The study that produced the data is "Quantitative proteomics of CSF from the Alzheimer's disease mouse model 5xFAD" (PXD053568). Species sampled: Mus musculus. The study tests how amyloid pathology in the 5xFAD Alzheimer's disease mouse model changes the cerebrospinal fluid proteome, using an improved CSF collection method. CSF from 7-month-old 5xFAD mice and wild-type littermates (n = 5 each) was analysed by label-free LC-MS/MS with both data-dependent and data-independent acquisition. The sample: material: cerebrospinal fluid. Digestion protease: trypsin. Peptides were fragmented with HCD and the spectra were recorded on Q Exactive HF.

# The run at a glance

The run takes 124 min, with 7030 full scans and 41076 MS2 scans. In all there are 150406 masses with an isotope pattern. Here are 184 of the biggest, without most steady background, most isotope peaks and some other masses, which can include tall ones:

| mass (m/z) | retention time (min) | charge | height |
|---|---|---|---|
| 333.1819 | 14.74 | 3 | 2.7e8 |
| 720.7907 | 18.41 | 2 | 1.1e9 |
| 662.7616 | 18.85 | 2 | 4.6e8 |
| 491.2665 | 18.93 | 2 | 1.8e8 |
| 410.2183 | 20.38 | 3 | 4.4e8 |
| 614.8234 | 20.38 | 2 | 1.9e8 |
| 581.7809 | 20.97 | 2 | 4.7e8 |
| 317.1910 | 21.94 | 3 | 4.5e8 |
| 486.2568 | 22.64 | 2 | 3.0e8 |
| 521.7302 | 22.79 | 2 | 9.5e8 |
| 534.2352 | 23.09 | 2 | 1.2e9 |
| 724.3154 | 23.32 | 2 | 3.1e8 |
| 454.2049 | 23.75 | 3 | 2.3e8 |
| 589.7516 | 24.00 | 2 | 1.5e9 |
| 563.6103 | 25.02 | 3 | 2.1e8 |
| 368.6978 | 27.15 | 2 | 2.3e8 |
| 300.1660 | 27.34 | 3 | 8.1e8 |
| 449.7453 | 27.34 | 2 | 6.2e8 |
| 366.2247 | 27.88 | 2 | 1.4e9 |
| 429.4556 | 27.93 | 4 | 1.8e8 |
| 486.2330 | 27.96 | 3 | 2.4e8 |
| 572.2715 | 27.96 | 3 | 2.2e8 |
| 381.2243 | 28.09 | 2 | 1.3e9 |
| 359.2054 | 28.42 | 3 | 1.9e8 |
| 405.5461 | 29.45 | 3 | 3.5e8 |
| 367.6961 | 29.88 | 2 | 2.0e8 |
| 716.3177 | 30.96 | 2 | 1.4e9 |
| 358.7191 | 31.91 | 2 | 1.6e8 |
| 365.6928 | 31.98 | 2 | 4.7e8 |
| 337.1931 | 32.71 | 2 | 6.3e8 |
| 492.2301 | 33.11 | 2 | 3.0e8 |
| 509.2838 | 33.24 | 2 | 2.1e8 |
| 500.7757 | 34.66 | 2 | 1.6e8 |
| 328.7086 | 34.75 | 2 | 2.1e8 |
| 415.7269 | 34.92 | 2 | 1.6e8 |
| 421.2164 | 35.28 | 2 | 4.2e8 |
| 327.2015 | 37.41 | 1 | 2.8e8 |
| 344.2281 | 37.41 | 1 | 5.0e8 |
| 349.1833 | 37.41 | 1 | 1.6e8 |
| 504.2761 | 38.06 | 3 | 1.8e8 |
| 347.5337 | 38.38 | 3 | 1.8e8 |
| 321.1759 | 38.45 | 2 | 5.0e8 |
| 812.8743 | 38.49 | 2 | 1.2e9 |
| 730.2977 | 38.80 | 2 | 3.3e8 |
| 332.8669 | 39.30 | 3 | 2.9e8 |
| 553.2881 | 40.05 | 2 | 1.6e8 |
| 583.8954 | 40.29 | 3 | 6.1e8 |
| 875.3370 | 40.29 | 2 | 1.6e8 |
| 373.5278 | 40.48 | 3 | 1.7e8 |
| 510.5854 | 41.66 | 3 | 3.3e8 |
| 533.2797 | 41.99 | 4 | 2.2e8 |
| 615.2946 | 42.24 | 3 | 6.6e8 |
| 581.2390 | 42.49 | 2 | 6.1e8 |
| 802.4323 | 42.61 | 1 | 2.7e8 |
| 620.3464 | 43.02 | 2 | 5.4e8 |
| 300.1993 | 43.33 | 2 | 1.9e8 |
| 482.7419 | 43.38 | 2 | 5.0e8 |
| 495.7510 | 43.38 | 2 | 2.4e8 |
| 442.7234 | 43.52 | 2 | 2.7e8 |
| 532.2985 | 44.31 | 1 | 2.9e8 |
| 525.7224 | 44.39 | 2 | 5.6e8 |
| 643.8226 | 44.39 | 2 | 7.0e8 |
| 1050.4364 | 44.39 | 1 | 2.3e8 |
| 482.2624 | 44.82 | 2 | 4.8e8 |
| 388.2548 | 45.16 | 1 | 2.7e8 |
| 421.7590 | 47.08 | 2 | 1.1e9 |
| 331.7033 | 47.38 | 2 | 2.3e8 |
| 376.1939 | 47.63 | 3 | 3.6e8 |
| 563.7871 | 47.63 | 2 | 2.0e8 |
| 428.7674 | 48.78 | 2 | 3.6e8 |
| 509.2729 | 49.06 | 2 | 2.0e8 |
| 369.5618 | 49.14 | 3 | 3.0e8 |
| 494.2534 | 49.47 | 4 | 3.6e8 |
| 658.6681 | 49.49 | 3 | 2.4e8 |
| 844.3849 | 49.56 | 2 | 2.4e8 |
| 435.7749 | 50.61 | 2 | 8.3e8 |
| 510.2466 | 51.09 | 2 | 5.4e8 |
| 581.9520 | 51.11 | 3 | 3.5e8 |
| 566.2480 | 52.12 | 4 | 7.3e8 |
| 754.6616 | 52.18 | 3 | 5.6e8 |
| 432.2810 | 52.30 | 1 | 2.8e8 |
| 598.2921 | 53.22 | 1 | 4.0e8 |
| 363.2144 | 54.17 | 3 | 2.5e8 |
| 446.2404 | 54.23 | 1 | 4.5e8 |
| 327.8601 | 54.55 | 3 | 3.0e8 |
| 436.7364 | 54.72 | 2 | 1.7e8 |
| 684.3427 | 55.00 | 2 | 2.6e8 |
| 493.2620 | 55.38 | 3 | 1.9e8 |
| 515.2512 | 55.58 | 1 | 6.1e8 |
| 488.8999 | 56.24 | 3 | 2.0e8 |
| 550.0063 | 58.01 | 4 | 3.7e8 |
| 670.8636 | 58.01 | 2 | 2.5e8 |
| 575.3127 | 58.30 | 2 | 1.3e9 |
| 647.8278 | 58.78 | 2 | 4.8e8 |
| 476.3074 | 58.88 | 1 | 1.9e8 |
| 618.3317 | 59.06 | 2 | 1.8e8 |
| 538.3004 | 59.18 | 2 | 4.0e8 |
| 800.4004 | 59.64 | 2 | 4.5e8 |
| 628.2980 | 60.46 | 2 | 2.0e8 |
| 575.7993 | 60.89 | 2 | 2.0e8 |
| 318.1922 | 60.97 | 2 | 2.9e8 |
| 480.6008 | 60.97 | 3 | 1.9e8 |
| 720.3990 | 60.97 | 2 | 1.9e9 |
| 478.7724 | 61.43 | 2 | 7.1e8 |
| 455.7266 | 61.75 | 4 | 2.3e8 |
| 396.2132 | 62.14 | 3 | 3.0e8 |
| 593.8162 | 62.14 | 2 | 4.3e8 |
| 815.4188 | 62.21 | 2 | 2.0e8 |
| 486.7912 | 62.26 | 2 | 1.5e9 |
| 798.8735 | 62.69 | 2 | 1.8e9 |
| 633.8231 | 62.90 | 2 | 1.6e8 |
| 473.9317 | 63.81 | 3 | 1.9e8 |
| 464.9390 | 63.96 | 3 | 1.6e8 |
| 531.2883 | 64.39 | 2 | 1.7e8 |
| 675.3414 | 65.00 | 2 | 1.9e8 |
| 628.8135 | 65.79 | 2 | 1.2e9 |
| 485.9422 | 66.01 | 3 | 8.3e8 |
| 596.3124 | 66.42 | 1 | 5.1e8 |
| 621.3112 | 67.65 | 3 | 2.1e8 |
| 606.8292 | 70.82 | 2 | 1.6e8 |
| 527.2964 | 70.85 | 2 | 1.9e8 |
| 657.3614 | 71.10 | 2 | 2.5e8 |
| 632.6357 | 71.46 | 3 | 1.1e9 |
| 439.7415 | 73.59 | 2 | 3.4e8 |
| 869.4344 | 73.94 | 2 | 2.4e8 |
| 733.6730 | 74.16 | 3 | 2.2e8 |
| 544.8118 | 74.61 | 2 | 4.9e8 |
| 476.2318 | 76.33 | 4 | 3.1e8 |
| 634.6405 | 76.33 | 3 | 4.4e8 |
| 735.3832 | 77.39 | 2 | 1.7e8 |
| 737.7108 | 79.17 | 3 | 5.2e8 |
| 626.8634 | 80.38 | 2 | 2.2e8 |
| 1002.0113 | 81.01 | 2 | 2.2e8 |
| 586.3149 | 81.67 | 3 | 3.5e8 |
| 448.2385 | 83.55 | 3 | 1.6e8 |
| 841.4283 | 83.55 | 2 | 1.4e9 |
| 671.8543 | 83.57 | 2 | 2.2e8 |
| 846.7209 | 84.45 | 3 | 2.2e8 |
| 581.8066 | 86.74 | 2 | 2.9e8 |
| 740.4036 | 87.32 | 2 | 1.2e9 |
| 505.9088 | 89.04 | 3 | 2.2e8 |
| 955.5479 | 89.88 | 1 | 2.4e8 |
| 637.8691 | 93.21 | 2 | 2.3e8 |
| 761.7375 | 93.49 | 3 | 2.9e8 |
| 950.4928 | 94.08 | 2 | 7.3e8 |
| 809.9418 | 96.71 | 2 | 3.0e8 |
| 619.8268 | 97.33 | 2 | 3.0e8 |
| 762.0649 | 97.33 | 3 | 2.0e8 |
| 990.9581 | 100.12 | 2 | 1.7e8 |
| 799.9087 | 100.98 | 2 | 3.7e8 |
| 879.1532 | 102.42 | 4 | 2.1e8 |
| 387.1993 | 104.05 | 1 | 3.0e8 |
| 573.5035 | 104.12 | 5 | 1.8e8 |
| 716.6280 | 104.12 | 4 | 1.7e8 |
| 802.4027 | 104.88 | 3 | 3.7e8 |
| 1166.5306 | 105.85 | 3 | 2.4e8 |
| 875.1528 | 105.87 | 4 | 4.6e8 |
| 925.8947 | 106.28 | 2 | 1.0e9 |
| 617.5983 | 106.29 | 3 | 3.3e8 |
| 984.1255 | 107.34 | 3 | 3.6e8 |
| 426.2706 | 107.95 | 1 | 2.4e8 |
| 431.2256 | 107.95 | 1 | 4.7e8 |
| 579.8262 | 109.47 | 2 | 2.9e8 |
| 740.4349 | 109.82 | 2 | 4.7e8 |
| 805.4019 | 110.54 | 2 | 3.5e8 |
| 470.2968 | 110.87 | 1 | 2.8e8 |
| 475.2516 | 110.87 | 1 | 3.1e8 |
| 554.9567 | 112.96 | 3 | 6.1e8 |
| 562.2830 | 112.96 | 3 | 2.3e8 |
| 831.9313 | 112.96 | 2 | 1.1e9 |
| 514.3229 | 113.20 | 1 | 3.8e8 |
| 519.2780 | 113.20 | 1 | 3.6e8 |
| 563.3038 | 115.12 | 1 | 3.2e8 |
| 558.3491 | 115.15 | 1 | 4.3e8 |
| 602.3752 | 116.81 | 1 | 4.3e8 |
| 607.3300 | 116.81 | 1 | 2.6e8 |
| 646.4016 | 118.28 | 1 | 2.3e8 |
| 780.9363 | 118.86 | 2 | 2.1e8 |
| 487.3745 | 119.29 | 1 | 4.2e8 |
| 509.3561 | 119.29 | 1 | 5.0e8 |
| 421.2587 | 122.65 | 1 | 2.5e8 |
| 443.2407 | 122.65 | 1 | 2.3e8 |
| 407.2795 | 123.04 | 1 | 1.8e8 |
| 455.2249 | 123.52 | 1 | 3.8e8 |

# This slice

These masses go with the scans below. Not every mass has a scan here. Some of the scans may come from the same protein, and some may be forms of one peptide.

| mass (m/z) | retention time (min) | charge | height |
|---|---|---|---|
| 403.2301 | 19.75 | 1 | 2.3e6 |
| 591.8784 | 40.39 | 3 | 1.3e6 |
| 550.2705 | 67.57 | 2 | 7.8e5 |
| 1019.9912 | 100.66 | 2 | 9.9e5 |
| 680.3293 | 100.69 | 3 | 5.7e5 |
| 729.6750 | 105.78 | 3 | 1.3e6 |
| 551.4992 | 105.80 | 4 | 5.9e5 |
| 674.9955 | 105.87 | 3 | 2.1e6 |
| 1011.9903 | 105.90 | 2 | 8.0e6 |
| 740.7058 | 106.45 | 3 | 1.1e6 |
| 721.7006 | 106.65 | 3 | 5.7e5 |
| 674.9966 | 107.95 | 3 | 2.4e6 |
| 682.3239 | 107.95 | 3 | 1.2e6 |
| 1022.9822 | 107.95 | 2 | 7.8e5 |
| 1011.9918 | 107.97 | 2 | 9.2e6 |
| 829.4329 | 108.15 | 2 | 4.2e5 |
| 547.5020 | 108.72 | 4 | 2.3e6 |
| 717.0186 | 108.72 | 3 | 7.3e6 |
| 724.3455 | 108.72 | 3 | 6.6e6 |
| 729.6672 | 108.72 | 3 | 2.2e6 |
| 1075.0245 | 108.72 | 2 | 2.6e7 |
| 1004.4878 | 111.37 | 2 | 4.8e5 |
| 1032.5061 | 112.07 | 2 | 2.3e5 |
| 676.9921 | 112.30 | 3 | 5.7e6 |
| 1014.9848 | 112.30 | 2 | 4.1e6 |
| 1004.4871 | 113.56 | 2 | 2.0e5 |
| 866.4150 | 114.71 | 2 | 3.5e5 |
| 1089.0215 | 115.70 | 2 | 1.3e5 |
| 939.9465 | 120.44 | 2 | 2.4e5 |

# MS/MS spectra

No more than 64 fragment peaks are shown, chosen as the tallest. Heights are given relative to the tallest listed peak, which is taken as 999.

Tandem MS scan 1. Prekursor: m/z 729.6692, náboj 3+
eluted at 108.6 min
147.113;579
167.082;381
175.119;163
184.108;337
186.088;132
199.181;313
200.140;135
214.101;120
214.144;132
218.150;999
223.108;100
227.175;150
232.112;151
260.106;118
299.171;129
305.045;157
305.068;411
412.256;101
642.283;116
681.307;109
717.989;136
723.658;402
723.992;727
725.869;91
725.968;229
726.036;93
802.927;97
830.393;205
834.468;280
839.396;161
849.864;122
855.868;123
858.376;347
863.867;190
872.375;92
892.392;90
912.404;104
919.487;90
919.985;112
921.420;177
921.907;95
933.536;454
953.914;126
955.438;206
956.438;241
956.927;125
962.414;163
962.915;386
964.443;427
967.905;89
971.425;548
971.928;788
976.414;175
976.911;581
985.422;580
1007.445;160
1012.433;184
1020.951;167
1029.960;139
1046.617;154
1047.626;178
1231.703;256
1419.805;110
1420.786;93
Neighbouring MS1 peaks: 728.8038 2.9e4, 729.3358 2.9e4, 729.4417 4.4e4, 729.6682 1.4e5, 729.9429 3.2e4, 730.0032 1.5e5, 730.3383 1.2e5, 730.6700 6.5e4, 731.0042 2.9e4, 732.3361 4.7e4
Putative peptide: no peptide assigned

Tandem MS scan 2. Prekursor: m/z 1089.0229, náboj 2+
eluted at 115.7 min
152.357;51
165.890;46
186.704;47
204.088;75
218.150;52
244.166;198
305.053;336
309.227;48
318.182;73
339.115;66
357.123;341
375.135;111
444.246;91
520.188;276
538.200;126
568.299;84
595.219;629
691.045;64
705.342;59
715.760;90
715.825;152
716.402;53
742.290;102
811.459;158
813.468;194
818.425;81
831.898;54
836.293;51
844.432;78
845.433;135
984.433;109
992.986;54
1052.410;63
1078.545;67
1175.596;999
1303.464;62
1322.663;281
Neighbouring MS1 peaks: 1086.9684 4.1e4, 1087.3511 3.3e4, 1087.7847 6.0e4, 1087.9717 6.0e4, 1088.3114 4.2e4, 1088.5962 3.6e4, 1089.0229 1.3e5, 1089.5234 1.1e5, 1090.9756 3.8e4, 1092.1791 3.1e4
Putative peptide: (fo)-QMSYGFLFPPYLSSSPEAK - 0.90
Peak labels:
218.150  y2
318.182  GFL internal
357.123  b3-H2O
375.135  b3
444.246  y4
520.188  b4-H2O
538.200  b4
595.219  b5
705.342  y7
742.290  b6
818.425  y8
984.433  b8-H2O
1078.545  y10
1175.596  y11
1322.663  y12

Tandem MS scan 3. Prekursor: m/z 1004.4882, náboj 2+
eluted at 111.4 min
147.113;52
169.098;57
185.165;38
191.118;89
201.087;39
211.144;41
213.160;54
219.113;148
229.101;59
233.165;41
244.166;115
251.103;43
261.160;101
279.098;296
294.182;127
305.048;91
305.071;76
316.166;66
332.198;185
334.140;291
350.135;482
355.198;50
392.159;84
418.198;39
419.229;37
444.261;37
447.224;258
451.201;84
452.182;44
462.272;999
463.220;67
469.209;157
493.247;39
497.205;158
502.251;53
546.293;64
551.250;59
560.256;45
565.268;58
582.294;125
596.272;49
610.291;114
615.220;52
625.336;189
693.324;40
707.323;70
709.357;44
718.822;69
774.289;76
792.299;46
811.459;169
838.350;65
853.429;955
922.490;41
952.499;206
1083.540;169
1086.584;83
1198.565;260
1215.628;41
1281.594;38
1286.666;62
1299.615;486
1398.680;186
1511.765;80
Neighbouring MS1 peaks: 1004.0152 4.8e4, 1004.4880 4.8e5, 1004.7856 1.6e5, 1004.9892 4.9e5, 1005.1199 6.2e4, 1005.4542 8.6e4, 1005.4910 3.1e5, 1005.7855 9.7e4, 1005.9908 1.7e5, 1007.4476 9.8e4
Putative peptide: YDAFLVTN(deam)MVPMYPAFK - 0.99
Peak labels:
147.113  y1
169.098  PA internal
185.165  LV-CO internal
191.118  AF-CO internal
213.160  LV internal
219.113  AF internal
229.101  PM internal
233.165  FL-CO internal
251.103  a2
261.160  FL internal
279.098  b2
294.182  y2
316.166  PAF internal
332.198  AFL internal
334.140  DAF internal
350.135  b3
444.261  y4-H2O
447.224  DAFL internal
462.272  y4
469.209  a4
497.205  b4
560.256  PMYPA internal
582.294  a5
610.291  b5
625.336  y5
707.323  PMYPAF internal
709.357  b6
853.429  y7
952.499  y8
1083.540  y9
1198.565  y10
1281.594  y11-H2O
1299.615  y11
1398.680  y12
1511.765  y13

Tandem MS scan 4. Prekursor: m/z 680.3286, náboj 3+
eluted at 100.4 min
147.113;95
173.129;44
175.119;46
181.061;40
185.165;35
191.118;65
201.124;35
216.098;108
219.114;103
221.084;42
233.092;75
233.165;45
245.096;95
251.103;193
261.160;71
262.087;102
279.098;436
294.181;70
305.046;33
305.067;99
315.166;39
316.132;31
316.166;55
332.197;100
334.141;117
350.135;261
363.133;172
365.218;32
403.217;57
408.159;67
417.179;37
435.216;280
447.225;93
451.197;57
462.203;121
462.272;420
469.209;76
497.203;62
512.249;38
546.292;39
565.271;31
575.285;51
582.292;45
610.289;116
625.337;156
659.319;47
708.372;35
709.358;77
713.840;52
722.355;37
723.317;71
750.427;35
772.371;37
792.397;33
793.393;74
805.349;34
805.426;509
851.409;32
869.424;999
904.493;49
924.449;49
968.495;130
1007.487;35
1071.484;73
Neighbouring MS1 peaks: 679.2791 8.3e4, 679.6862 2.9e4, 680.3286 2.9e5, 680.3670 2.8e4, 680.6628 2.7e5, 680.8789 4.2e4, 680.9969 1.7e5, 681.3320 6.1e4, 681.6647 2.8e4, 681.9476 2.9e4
Relative to scan 3, this peptide measures about 31.00 Da heavier. The peaks in common include that scan's b3, b4, b5, b6, y1, y2, y4 and y5.
Putative peptide: YDAFLVTNM(ox)VPM(ox)YPAFK - 0.99
Peak labels:
147.113  y1
173.129  VT-CO internal
191.118  AF-CO internal
201.124  VT internal
216.098  TN internal
219.114  AF internal
233.165  FL-CO internal
245.096  PM(ox) internal
251.103  a2
261.160  FL internal
262.087  NM(ox) internal
279.098  b2
294.181  y2
315.166  VTN internal
316.166  PAF internal
332.197  AFL internal
334.141  DAF internal
350.135  b3
363.133  TNM(ox) internal
365.218  y3
403.217  y7-CH4SO^2+
408.159  PM(ox)Y internal
435.216  y7^2+
447.225  DAFL internal
462.203  VTNM(ox) internal
462.272  y4
469.209  a4
497.203  b4
582.292  a5
610.289  b5
625.337  y5
708.372  y6-CH4SO
709.358  b6
723.317  PM(ox)YPAF internal
772.371  y6
792.397  b7-H2O
805.426  y7-CH4SO
869.424  y7
904.493  y8-CH4SO
924.449  b8
968.495  y8
1007.487  b9-CH4SO
1071.484  b9

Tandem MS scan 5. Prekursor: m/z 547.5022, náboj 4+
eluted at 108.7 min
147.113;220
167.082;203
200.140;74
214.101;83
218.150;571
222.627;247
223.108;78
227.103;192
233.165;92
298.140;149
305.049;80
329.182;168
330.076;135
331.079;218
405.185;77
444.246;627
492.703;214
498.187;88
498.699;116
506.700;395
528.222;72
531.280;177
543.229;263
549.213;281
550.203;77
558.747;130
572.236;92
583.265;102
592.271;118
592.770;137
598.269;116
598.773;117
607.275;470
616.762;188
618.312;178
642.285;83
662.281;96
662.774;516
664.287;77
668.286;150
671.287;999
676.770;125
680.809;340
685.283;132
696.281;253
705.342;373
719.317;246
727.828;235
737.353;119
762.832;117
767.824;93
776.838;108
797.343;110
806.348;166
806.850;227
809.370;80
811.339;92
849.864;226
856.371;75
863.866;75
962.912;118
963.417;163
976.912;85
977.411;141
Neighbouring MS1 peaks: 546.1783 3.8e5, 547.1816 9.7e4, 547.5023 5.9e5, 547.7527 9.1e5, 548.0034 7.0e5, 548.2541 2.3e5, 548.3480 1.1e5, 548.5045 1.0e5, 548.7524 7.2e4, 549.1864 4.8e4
Putative peptide: no peptide assigned

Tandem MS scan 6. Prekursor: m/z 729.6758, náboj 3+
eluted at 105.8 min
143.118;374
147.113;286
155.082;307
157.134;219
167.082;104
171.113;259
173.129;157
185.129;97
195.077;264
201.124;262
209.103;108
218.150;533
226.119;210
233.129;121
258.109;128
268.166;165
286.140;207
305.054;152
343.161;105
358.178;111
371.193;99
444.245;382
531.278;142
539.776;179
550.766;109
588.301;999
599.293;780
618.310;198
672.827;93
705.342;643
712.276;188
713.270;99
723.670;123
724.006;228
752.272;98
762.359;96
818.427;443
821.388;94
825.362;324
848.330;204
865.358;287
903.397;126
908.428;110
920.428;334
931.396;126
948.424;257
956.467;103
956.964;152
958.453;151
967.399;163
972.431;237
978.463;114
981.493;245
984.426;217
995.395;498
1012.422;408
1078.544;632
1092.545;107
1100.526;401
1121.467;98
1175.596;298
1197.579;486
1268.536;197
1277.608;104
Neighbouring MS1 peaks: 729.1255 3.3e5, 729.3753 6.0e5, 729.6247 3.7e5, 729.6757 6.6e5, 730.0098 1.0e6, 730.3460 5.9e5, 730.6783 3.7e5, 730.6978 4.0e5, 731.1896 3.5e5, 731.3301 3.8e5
Putative peptide: unassigned

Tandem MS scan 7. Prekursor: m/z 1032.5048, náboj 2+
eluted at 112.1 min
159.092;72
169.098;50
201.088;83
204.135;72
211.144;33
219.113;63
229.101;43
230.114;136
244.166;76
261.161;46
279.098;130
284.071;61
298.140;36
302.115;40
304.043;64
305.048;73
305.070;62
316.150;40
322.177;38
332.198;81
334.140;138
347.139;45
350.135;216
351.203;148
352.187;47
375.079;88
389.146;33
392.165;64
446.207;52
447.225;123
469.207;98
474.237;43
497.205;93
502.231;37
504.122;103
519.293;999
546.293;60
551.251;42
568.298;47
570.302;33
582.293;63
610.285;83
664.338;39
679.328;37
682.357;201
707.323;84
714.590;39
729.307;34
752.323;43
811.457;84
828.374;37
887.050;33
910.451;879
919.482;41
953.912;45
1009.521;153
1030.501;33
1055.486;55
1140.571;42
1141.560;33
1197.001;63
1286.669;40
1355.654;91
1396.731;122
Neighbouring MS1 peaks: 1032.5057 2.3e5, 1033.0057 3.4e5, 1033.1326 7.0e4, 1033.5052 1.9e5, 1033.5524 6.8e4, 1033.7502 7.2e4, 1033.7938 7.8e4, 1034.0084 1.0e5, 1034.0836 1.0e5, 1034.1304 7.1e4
Putative peptide: no peptide assigned

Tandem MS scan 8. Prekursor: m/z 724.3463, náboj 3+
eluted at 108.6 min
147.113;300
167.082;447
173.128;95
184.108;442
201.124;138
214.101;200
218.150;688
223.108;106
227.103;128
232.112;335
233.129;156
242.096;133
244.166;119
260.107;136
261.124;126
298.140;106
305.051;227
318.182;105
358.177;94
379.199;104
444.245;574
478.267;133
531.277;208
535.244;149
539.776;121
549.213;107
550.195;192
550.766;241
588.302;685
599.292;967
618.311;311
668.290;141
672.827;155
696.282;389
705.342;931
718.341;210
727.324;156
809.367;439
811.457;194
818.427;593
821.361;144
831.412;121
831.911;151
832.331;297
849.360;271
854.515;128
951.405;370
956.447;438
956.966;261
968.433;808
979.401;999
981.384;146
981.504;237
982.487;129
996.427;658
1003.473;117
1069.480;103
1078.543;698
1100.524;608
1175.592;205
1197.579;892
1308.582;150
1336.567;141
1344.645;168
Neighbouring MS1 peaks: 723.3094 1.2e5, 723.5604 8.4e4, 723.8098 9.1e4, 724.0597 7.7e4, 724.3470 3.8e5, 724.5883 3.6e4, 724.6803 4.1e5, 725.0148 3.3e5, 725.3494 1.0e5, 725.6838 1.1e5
Putative peptide: no reliable match

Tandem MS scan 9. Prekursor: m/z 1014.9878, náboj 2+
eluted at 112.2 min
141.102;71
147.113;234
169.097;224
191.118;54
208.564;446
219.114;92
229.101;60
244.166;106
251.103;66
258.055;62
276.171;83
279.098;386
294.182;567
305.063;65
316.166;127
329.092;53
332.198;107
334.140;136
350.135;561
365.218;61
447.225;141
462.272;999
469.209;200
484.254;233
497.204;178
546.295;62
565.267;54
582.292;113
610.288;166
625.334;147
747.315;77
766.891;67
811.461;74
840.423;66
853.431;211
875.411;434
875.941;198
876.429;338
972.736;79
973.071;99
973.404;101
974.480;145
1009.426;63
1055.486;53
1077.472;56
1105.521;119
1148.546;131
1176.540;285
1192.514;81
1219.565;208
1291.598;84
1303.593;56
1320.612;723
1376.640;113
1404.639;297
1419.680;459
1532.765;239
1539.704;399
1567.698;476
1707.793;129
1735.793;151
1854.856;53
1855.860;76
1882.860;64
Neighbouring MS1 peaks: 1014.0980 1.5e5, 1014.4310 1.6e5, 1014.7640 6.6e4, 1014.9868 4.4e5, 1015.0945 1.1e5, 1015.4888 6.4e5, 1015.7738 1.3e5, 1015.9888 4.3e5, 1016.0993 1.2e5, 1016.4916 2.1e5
Putative peptide: unknown

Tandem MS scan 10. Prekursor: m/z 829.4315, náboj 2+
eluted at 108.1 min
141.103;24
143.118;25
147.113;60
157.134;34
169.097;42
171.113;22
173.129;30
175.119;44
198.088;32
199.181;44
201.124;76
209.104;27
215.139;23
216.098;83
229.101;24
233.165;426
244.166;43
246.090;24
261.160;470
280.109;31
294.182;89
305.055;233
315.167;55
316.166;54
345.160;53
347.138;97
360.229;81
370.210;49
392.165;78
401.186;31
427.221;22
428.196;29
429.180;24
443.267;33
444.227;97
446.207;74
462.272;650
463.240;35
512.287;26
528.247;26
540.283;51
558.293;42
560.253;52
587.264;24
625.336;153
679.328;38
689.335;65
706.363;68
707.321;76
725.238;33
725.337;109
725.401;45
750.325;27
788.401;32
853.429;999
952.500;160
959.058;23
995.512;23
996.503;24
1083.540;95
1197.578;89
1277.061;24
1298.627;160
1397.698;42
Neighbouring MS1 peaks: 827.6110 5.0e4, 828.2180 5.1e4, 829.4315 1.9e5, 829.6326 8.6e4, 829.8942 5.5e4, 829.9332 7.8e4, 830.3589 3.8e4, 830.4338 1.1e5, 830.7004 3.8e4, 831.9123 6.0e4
Against scan 3, the neutral mass is about 350.11 Da lighter. Shared peaks include scan 3's y1, y2, y4, y5, y7, y8 and y9.
Putative peptide: FLVTNMVPMYPAFK - 0.99
Peak labels:
141.103  PA-CO internal
147.113  y1
169.097  PA internal
173.129  VT-CO internal
198.088  TN-H2O internal
201.124  VT internal
216.098  TN internal
229.101  PM internal
233.165  a2
246.090  NM internal
261.160  b2
294.182  y2
315.167  VTN internal
316.166  PAF internal
345.160  NMV internal
347.138  TNM internal
360.229  b3
392.165  PMY internal
427.221  y7^2+
443.267  b4-H2O
446.207  VTNM internal
462.272  y4
558.293  b5-NH3
560.253  PMYPA internal
625.336  y5
689.335  b6-NH3
706.363  b6
707.321  PMYPAF internal
788.401  b7-NH3
853.429  y7
952.500  y8
1083.540  y9
1197.578  y10
1298.627  y11
1397.698  y12

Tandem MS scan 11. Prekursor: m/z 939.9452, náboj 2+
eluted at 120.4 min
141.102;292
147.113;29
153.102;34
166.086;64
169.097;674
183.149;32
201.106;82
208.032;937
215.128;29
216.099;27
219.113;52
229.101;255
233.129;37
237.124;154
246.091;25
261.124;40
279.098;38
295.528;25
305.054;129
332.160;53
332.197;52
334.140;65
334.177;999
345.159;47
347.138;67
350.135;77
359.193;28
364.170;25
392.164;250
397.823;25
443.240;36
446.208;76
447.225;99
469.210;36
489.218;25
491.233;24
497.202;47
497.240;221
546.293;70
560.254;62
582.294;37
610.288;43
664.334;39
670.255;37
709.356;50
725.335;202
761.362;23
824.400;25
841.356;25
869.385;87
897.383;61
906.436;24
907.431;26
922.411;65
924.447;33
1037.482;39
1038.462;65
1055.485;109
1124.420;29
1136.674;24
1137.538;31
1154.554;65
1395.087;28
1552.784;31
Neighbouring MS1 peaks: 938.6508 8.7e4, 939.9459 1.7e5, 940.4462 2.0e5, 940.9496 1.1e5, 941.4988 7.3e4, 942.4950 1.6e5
Against scan 3, the neutral mass is about 129.09 Da lighter. Shared peaks include that scan's b2, b3, b4, b5 and b6.
Putative peptide: YDAFLVTNMVPMYPAF - 0.99
Peak labels:
166.086  y1
219.113  y2-H2O
237.124  y2
279.098  b2
332.160  YPA internal
332.197  AFL internal
334.140  DAF internal
334.177  y3
345.159  NMV internal
347.138  TNM internal
350.135  b3
392.164  PMY internal
446.208  VTNM internal
447.225  DAFL internal
469.210  a4
489.218  PMYP internal
491.233  VPMY internal
497.202  b4
497.240  y4
560.254  PMYPA internal
582.294  a5
610.288  b5
709.356  b6
725.335  y6
824.400  y7
906.436  b8-H2O
907.431  b8-NH3
924.447  b8
1037.482  b9-H2O
1038.462  b9-NH3
1055.485  b9
1137.538  b10-NH3
1154.554  b10

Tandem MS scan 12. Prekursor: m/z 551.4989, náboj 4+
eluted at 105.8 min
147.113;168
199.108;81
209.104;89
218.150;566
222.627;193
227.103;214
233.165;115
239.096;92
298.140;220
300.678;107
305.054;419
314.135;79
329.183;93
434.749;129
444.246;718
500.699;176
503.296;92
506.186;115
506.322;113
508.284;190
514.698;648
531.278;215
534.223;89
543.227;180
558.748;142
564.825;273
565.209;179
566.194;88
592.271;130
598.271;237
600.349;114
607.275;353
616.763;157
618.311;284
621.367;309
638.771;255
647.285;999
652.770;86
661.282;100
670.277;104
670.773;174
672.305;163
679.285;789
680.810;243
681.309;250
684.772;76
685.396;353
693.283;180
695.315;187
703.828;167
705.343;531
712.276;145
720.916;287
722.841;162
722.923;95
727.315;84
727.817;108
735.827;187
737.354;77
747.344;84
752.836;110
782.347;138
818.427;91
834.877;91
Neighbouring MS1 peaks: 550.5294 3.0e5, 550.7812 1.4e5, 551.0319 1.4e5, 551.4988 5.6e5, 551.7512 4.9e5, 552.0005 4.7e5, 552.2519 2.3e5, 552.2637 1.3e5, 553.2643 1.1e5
Putative peptide: no reliable match

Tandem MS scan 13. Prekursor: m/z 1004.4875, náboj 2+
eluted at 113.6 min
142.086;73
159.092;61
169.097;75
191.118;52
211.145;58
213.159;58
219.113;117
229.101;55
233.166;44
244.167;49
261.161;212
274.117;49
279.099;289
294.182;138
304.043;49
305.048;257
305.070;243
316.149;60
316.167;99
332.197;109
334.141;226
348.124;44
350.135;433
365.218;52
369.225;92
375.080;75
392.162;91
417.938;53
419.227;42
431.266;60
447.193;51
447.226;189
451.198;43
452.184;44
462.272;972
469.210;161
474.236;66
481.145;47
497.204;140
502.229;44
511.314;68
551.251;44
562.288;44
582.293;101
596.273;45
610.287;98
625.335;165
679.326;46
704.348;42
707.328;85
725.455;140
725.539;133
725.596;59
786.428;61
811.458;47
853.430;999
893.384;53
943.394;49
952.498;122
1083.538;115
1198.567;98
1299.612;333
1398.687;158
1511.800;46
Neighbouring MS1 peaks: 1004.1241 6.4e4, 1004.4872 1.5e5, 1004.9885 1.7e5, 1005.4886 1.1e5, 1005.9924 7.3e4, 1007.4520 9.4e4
The same precursor as scan 3, but 2 min later. Recurring here: scan 3's y4, y5, y7, y8, y9, y10, y11 and y12.
Putative peptide: YDAFLVTN(deam)MVPMYPAFK - 0.99
Peak labels:
169.097  PA internal
191.118  AF-CO internal
213.159  LV internal
219.113  AF internal
229.101  PM internal
233.166  FL-CO internal
261.161  FL internal
279.099  b2
294.182  y2
316.149  VTN(deam) internal
316.167  PAF internal
332.197  AFL internal
334.141  DAF internal
348.124  TN(deam)M internal
350.135  b3
365.218  y3
392.162  PMY internal
431.266  AFLV internal
447.193  VTN(deam)M internal
447.226  DAFL internal
462.272  y4
469.210  a4
497.204  b4
582.293  a5
610.287  b5
625.335  y5
707.328  PMYPAF internal
853.430  y7
952.498  y8
1083.538  y9
1198.567  y10
1299.612  y11
1398.687  y12

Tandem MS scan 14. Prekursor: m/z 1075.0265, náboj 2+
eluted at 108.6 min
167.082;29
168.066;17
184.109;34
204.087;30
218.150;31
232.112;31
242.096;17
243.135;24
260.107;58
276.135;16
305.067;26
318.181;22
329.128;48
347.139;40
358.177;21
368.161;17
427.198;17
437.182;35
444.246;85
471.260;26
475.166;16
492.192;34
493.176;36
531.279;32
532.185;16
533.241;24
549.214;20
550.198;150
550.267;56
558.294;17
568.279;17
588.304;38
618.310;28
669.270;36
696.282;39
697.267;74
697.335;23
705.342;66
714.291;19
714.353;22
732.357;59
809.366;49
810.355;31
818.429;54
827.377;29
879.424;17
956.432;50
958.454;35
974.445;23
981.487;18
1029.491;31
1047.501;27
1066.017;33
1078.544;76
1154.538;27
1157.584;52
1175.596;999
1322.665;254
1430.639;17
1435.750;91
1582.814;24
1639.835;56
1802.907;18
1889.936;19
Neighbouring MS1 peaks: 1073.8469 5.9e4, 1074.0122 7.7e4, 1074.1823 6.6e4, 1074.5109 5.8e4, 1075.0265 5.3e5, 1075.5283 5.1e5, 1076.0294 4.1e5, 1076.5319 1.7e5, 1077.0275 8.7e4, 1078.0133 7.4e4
Relative to scan 2, the neutral mass is about 27.99 Da lighter. Shared peaks include that scan's y2, y4, y7, y8, y10, y11 and y12. Shifted by that mass: that scan's b3 to 347.139, b6 to 714.291.
Putative peptide: QMSYGFLFPPYLSSSPEAK - 0.99
Peak labels:
218.150  y2
232.112  a2
242.096  b2-H2O
260.107  b2
318.181  GFL internal
329.128  b3-H2O
347.139  b3
358.177  PPY internal
368.161  YGF internal
444.246  y4
471.260  PPYL internal
492.192  b4-H2O
493.176  b4-NH3
531.279  y5
549.214  b5-H2O
550.198  b5-NH3
558.294  PPYLS internal
588.304  y11^2+
618.310  y6
696.282  b6-H2O
697.267  b6-NH3
705.342  y7
714.291  b6
809.366  b7-H2O
810.355  b7-NH3
818.429  y8
827.377  b7
956.432  b8-H2O
974.445  b8
981.487  y9
1066.017  precursor-H2O^2+
1078.544  y10
1157.584  y11-H2O
1175.596  y11
1322.665  y12
1435.750  y13
1582.814  y14
1639.835  y15
1802.907  y16
1889.936  y17

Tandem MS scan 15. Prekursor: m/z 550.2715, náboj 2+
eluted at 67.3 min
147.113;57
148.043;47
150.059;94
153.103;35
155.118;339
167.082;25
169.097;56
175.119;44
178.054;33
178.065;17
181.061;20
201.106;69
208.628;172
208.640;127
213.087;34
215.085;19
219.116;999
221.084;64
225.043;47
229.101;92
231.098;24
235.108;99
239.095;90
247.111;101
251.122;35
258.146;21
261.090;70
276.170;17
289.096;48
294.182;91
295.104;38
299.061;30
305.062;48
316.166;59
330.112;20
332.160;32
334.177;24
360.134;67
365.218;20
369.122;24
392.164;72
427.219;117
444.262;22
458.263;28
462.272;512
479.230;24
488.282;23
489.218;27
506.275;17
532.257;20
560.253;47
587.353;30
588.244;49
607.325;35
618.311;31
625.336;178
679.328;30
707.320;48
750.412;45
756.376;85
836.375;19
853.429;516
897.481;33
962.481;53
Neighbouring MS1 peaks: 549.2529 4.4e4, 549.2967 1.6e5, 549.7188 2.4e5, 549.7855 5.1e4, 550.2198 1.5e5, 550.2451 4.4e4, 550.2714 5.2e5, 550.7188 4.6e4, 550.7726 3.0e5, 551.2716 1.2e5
Against scan 4, the neutral mass is about 939.44 Da lighter. The peaks in common include scan 4's y1, y2, y3, y4 and y5.
Putative peptide: M(ox)VPMYPAFK - 0.99
Peak labels:
147.113  y1
169.097  PA internal
219.116  a2
229.101  b2-H2O
247.111  b2
276.170  y2-H2O
294.182  y2
316.166  a3
332.160  YPA internal
365.218  y3
392.164  PMY internal
427.219  y7^2+
444.262  y4-H2O
462.272  y4
479.230  YPAF internal
489.218  PMYP internal
560.253  PMYPA internal
625.336  y5
707.320  PMYPAF internal
756.376  y6
853.429  y7

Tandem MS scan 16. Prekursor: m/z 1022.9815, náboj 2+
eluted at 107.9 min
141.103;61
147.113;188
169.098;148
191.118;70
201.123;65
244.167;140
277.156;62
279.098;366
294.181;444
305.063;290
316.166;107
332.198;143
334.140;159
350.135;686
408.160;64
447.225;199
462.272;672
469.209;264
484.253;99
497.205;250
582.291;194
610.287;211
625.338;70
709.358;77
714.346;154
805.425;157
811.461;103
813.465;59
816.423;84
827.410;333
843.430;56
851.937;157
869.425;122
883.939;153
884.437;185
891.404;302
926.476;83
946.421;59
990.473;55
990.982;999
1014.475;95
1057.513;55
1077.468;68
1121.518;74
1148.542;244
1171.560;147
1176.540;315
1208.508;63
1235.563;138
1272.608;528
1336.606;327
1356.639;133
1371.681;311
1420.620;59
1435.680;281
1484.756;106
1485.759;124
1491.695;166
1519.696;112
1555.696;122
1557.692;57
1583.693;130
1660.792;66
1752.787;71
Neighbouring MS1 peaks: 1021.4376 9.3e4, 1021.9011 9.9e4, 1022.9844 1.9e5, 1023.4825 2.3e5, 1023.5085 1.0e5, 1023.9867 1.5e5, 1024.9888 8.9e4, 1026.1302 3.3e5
Putative peptide: no peptide assigned

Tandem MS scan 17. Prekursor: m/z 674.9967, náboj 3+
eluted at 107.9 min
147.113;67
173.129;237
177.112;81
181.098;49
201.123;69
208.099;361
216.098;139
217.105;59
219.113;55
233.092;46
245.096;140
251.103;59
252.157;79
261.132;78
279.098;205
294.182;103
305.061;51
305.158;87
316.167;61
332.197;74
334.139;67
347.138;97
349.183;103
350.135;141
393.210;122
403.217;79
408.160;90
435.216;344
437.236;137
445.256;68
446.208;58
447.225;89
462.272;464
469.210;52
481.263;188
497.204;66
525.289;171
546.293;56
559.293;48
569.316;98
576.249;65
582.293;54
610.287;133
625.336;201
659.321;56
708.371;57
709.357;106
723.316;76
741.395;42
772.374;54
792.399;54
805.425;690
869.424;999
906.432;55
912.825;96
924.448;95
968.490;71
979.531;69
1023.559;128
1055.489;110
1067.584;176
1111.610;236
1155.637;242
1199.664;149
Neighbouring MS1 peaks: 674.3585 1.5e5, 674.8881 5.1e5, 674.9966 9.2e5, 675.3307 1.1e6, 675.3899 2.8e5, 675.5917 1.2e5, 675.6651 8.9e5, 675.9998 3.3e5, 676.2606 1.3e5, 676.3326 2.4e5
Relative to scan 4, this peptide measures about 16.00 Da lighter. The peaks in common include that scan's y1, y2, y4, y5, y6, y7, y7^2+ and y8. Moved by the same mass: scan 4's b9 to 1055.489.
Putative peptide: YDAFLVTNMVPM(ox)YPAFK - 0.99
Peak labels:
147.113  y1
251.103  a2
279.098  b2
294.182  y2
316.167  PAF internal
332.197  AFL internal
334.139  DAF internal
347.138  TNM internal
350.135  b3
403.217  y7-CH4SO^2+
408.160  PM(ox)Y internal
435.216  y7^2+
446.208  VTNM internal
447.225  DAFL internal
462.272  y4
469.210  a4
497.204  b4
576.249  PM(ox)YPA internal
582.293  a5
610.287  b5
625.336  y5
708.371  y6-CH4SO
709.357  b6
723.316  PM(ox)YPAF internal
772.374  y6
792.399  b7-H2O
805.425  y7-CH4SO
869.424  y7
906.432  b8-H2O
924.448  b8
968.490  y8
1055.489  b9

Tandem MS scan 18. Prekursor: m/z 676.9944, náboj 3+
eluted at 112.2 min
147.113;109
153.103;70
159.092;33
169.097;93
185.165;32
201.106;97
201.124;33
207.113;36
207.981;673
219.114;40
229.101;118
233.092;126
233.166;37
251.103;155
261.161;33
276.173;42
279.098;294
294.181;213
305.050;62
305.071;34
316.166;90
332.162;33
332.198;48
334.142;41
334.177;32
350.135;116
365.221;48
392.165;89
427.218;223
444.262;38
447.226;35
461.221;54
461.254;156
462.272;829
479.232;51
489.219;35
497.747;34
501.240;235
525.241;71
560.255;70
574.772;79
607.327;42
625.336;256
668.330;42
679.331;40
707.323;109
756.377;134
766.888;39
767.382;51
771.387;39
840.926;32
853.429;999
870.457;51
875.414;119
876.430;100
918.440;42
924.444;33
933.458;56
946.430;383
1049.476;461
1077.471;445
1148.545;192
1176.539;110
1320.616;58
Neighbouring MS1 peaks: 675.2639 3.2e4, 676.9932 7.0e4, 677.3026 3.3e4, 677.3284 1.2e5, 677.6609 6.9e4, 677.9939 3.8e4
Putative peptide: unknown

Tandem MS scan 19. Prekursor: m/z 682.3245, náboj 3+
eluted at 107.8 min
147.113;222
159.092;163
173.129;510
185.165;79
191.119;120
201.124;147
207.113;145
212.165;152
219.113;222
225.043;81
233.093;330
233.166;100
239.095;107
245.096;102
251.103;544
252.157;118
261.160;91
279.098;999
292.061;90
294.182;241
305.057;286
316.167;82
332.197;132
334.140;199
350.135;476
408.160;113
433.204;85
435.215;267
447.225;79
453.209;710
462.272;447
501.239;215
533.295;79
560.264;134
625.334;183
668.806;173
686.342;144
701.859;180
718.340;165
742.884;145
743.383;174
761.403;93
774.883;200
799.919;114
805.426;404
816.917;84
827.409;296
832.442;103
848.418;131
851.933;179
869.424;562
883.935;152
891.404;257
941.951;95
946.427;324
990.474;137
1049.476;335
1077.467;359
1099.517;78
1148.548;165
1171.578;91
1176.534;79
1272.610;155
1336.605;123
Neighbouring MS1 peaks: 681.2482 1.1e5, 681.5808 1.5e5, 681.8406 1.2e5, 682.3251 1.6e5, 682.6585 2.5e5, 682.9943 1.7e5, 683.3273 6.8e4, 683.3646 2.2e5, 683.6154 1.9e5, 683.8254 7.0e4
Putative peptide: unassigned

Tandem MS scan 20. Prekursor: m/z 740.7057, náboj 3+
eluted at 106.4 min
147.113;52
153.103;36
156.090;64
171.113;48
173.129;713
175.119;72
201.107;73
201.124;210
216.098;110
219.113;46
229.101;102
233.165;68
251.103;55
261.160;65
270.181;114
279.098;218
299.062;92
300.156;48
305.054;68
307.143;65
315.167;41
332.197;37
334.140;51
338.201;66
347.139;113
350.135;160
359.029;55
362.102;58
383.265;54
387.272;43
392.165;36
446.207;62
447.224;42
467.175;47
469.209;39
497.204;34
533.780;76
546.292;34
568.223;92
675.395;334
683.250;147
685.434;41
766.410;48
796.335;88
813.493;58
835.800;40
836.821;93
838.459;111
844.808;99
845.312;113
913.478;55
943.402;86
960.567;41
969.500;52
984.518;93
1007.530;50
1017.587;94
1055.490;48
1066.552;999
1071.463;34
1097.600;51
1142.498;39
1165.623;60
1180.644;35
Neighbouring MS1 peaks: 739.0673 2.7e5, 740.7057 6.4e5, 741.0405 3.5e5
Compared with scan 11, the neutral mass is about 341.22 Da heavier. The peaks in common include scan 11's b2, b3, b4 and b9. Shifted by that mass: scan 11's y3 to 675.395 (y5 here), y4 to 838.459 (y6 here), y6 to 1066.552 (y8 here), y7 to 1165.623 (y9 here).
Putative peptide: YDAFLVTNMVPMYPAFK(cam)R - 0.70; alternatively something else - 0.30
Peak labels:
175.119  y1
251.103  a2
279.098  b2
315.167  VTN internal
332.197  AFL internal
334.140  DAF internal
338.201  y5^2+
347.139  TNM internal
350.135  b3
392.165  PMY internal
446.207  VTNM internal
447.224  DAFL internal
469.209  a4
497.204  b4
533.780  y8^2+
675.395  y5
838.459  y6
969.500  y7
1055.490  b9
1066.552  y8
1165.623  y9

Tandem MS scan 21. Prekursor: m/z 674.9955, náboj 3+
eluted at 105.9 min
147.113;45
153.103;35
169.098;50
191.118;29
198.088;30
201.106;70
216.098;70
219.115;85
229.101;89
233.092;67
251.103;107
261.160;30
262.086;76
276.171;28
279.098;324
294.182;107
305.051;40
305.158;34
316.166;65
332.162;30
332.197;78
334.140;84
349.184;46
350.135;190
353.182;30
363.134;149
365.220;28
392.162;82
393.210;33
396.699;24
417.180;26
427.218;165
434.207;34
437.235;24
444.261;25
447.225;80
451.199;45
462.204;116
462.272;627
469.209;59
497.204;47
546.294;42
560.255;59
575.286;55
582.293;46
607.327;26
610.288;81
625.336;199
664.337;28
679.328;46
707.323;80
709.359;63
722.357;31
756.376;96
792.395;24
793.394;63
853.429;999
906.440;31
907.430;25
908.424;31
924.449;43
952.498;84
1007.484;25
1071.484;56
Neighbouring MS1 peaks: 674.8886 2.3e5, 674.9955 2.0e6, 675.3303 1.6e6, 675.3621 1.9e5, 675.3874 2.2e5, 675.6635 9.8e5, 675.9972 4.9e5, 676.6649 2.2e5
The same precursor as scan 17, but 2 min earlier. A modification may sit on another residue here, which would move the fragments between the two sites. Recurring here: scan 17's b4, b5, b6, b8, y1, y2, y4 and y5.
Putative peptide: YDAFLVTNM(ox)VPMYPAFK - 0.99
Peak labels:
147.113  y1
169.098  PA internal
191.118  AF-CO internal
198.088  TN-H2O internal
201.106  PM-CO internal
216.098  TN internal
219.115  AF internal
229.101  PM internal
251.103  a2
261.160  FL internal
262.086  NM(ox) internal
276.171  y2-H2O
279.098  b2
294.182  y2
316.166  PAF internal
332.162  YPA internal
332.197  AFL internal
334.140  DAF internal
350.135  b3
363.134  TNM(ox) internal
365.220  y3
392.162  PMY internal
427.218  y7^2+
444.261  y4-H2O
447.225  DAFL internal
462.204  VTNM(ox) internal
462.272  y4
469.209  a4
497.204  b4
560.255  PMYPA internal
582.293  a5
610.288  b5
625.336  y5
707.323  PMYPAF internal
709.359  b6
756.376  y6
792.395  b7-H2O
853.429  y7
906.440  b8-H2O
907.430  b8-NH3
924.449  b8
952.498  y8
1007.484  b9-CH4SO
1071.484  b9

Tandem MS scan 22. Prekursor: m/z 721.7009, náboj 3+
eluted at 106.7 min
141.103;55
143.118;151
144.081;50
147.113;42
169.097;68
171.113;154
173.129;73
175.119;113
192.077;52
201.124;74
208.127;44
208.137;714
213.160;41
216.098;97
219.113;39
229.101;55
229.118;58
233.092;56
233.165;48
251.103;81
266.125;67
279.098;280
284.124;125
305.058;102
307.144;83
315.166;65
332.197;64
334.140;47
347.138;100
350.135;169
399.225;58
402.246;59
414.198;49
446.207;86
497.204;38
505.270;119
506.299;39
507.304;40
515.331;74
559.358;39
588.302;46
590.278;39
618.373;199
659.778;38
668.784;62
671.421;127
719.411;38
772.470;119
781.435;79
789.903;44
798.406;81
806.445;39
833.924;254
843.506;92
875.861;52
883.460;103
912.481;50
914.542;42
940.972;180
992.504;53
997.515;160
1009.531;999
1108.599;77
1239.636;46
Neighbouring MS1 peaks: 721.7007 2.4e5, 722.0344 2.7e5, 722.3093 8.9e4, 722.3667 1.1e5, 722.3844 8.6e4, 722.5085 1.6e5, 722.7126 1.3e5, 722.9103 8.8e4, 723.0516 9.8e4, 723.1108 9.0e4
Compared with scan 11, this peptide measures about 284.21 Da heavier. Shared peaks include scan 11's b2, b3 and b4. Shifted by that mass: scan 11's y3 to 618.373 (y5 here), y4 to 781.435 (y6 here), y6 to 1009.531 (y8 here), y7 to 1108.599 (y9 here).
Putative peptide: YDAFLVTNMVPMYPAFKR - 0.99
Peak labels:
175.119  y1
251.103  a2
279.098  b2
315.166  VTN internal
332.197  AFL internal
334.140  DAF internal
347.138  TNM internal
350.135  b3
446.207  VTNM internal
497.204  b4
505.270  y8^2+
618.373  y5
781.435  y6
912.481  y7
992.504  y8-NH3
1009.531  y8
1108.599  y9
1239.636  y10

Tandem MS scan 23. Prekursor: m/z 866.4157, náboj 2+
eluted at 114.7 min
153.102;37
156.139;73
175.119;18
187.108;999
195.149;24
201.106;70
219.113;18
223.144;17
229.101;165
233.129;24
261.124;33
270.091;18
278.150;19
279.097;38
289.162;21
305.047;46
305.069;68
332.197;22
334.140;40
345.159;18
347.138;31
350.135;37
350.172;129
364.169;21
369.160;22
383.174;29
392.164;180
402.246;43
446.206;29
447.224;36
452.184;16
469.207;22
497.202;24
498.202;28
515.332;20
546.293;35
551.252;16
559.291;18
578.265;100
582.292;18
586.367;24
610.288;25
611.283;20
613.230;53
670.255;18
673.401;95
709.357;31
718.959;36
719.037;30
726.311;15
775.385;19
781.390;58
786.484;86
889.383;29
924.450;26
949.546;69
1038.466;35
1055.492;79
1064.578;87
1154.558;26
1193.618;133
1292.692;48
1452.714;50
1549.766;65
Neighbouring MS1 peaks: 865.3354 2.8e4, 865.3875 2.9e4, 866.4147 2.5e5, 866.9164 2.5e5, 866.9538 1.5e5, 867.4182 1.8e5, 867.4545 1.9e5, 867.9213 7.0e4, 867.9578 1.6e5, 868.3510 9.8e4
Relative to scan 11, this peptide measures about 147.06 Da lighter. Recurring here: that scan's b2, b3, b4, b5, b6, b8, b9 and b10. Shifted by that mass: scan 11's y4 to 350.172 (y3 here), y6 to 578.265 (y5 here).
Putative peptide: YDAFLVTNMVPMYPA - 0.99
Peak labels:
187.108  y2
201.106  PM-CO internal
219.113  AF internal
229.101  PM internal
233.129  YP-CO internal
261.124  YP internal
279.097  b2
332.197  AFL internal
334.140  DAF internal
345.159  NMV internal
347.138  TNM internal
350.135  b3
350.172  y3
392.164  PMY internal
446.206  VTNM internal
447.224  DAFL internal
469.207  a4
497.202  b4
578.265  y5
582.292  a5
610.288  b5
709.357  b6
924.450  b8
1038.466  b9-NH3
1055.492  b9
1154.558  b10

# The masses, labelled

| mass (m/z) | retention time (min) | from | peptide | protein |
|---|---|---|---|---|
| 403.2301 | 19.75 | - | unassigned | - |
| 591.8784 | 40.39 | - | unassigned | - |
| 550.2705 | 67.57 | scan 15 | M(ox)VPMYPAFK | Enpp2 |
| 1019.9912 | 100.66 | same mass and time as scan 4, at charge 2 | YDAFLVTNM(ox)VPM(ox)YPAFK | Enpp2 |
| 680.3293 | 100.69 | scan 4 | YDAFLVTNM(ox)VPM(ox)YPAFK | Enpp2 |
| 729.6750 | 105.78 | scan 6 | unassigned | - |
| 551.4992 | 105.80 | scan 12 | unassigned | - |
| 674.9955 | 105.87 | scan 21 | YDAFLVTNM(ox)VPMYPAFK | Enpp2 |
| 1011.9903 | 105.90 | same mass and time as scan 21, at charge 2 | YDAFLVTNM(ox)VPMYPAFK | Enpp2 |
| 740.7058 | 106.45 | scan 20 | YDAFLVTNMVPMYPAFK(cam)R (uncertain) | Enpp2, if the peptide is right |
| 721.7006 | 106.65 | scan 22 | YDAFLVTNMVPMYPAFKR | Enpp2 |
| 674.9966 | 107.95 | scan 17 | YDAFLVTNMVPM(ox)YPAFK | Enpp2 |
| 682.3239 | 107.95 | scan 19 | unassigned | - |
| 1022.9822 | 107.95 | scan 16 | unassigned | - |
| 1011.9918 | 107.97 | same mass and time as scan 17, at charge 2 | YDAFLVTNMVPM(ox)YPAFK | Enpp2 |
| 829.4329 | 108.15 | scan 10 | FLVTNMVPMYPAFK | Enpp2 |
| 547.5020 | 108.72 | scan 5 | unassigned | - |
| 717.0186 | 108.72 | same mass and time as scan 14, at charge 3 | QMSYGFLFPPYLSSSPEAK | Enpp2 |
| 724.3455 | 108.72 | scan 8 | unassigned | - |
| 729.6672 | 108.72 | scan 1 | unassigned | - |
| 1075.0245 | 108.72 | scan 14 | QMSYGFLFPPYLSSSPEAK | Enpp2 |
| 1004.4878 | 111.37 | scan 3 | YDAFLVTN(deam)MVPMYPAFK | Enpp2 |
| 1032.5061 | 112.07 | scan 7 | unassigned | - |
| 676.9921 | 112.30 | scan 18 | unassigned | - |
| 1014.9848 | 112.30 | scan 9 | unassigned | - |
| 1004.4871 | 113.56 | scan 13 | YDAFLVTN(deam)MVPMYPAFK | Enpp2 |
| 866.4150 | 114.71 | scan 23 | YDAFLVTNMVPMYPA | Enpp2 |
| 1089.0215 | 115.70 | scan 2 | (fo)-QMSYGFLFPPYLSSSPEAK | Enpp2 |
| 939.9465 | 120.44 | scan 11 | YDAFLVTNMVPMYPAF | Enpp2 |

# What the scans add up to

- Scans 2, 3, 4, 10, 11, 13, 14, 15, 17, 21, 22 and 23: 7 peptides of Autotaxin (Enpp2, Q9R1E6). These scans cover residues 674-710 of its 862 residues. Scan 20 may belong here too.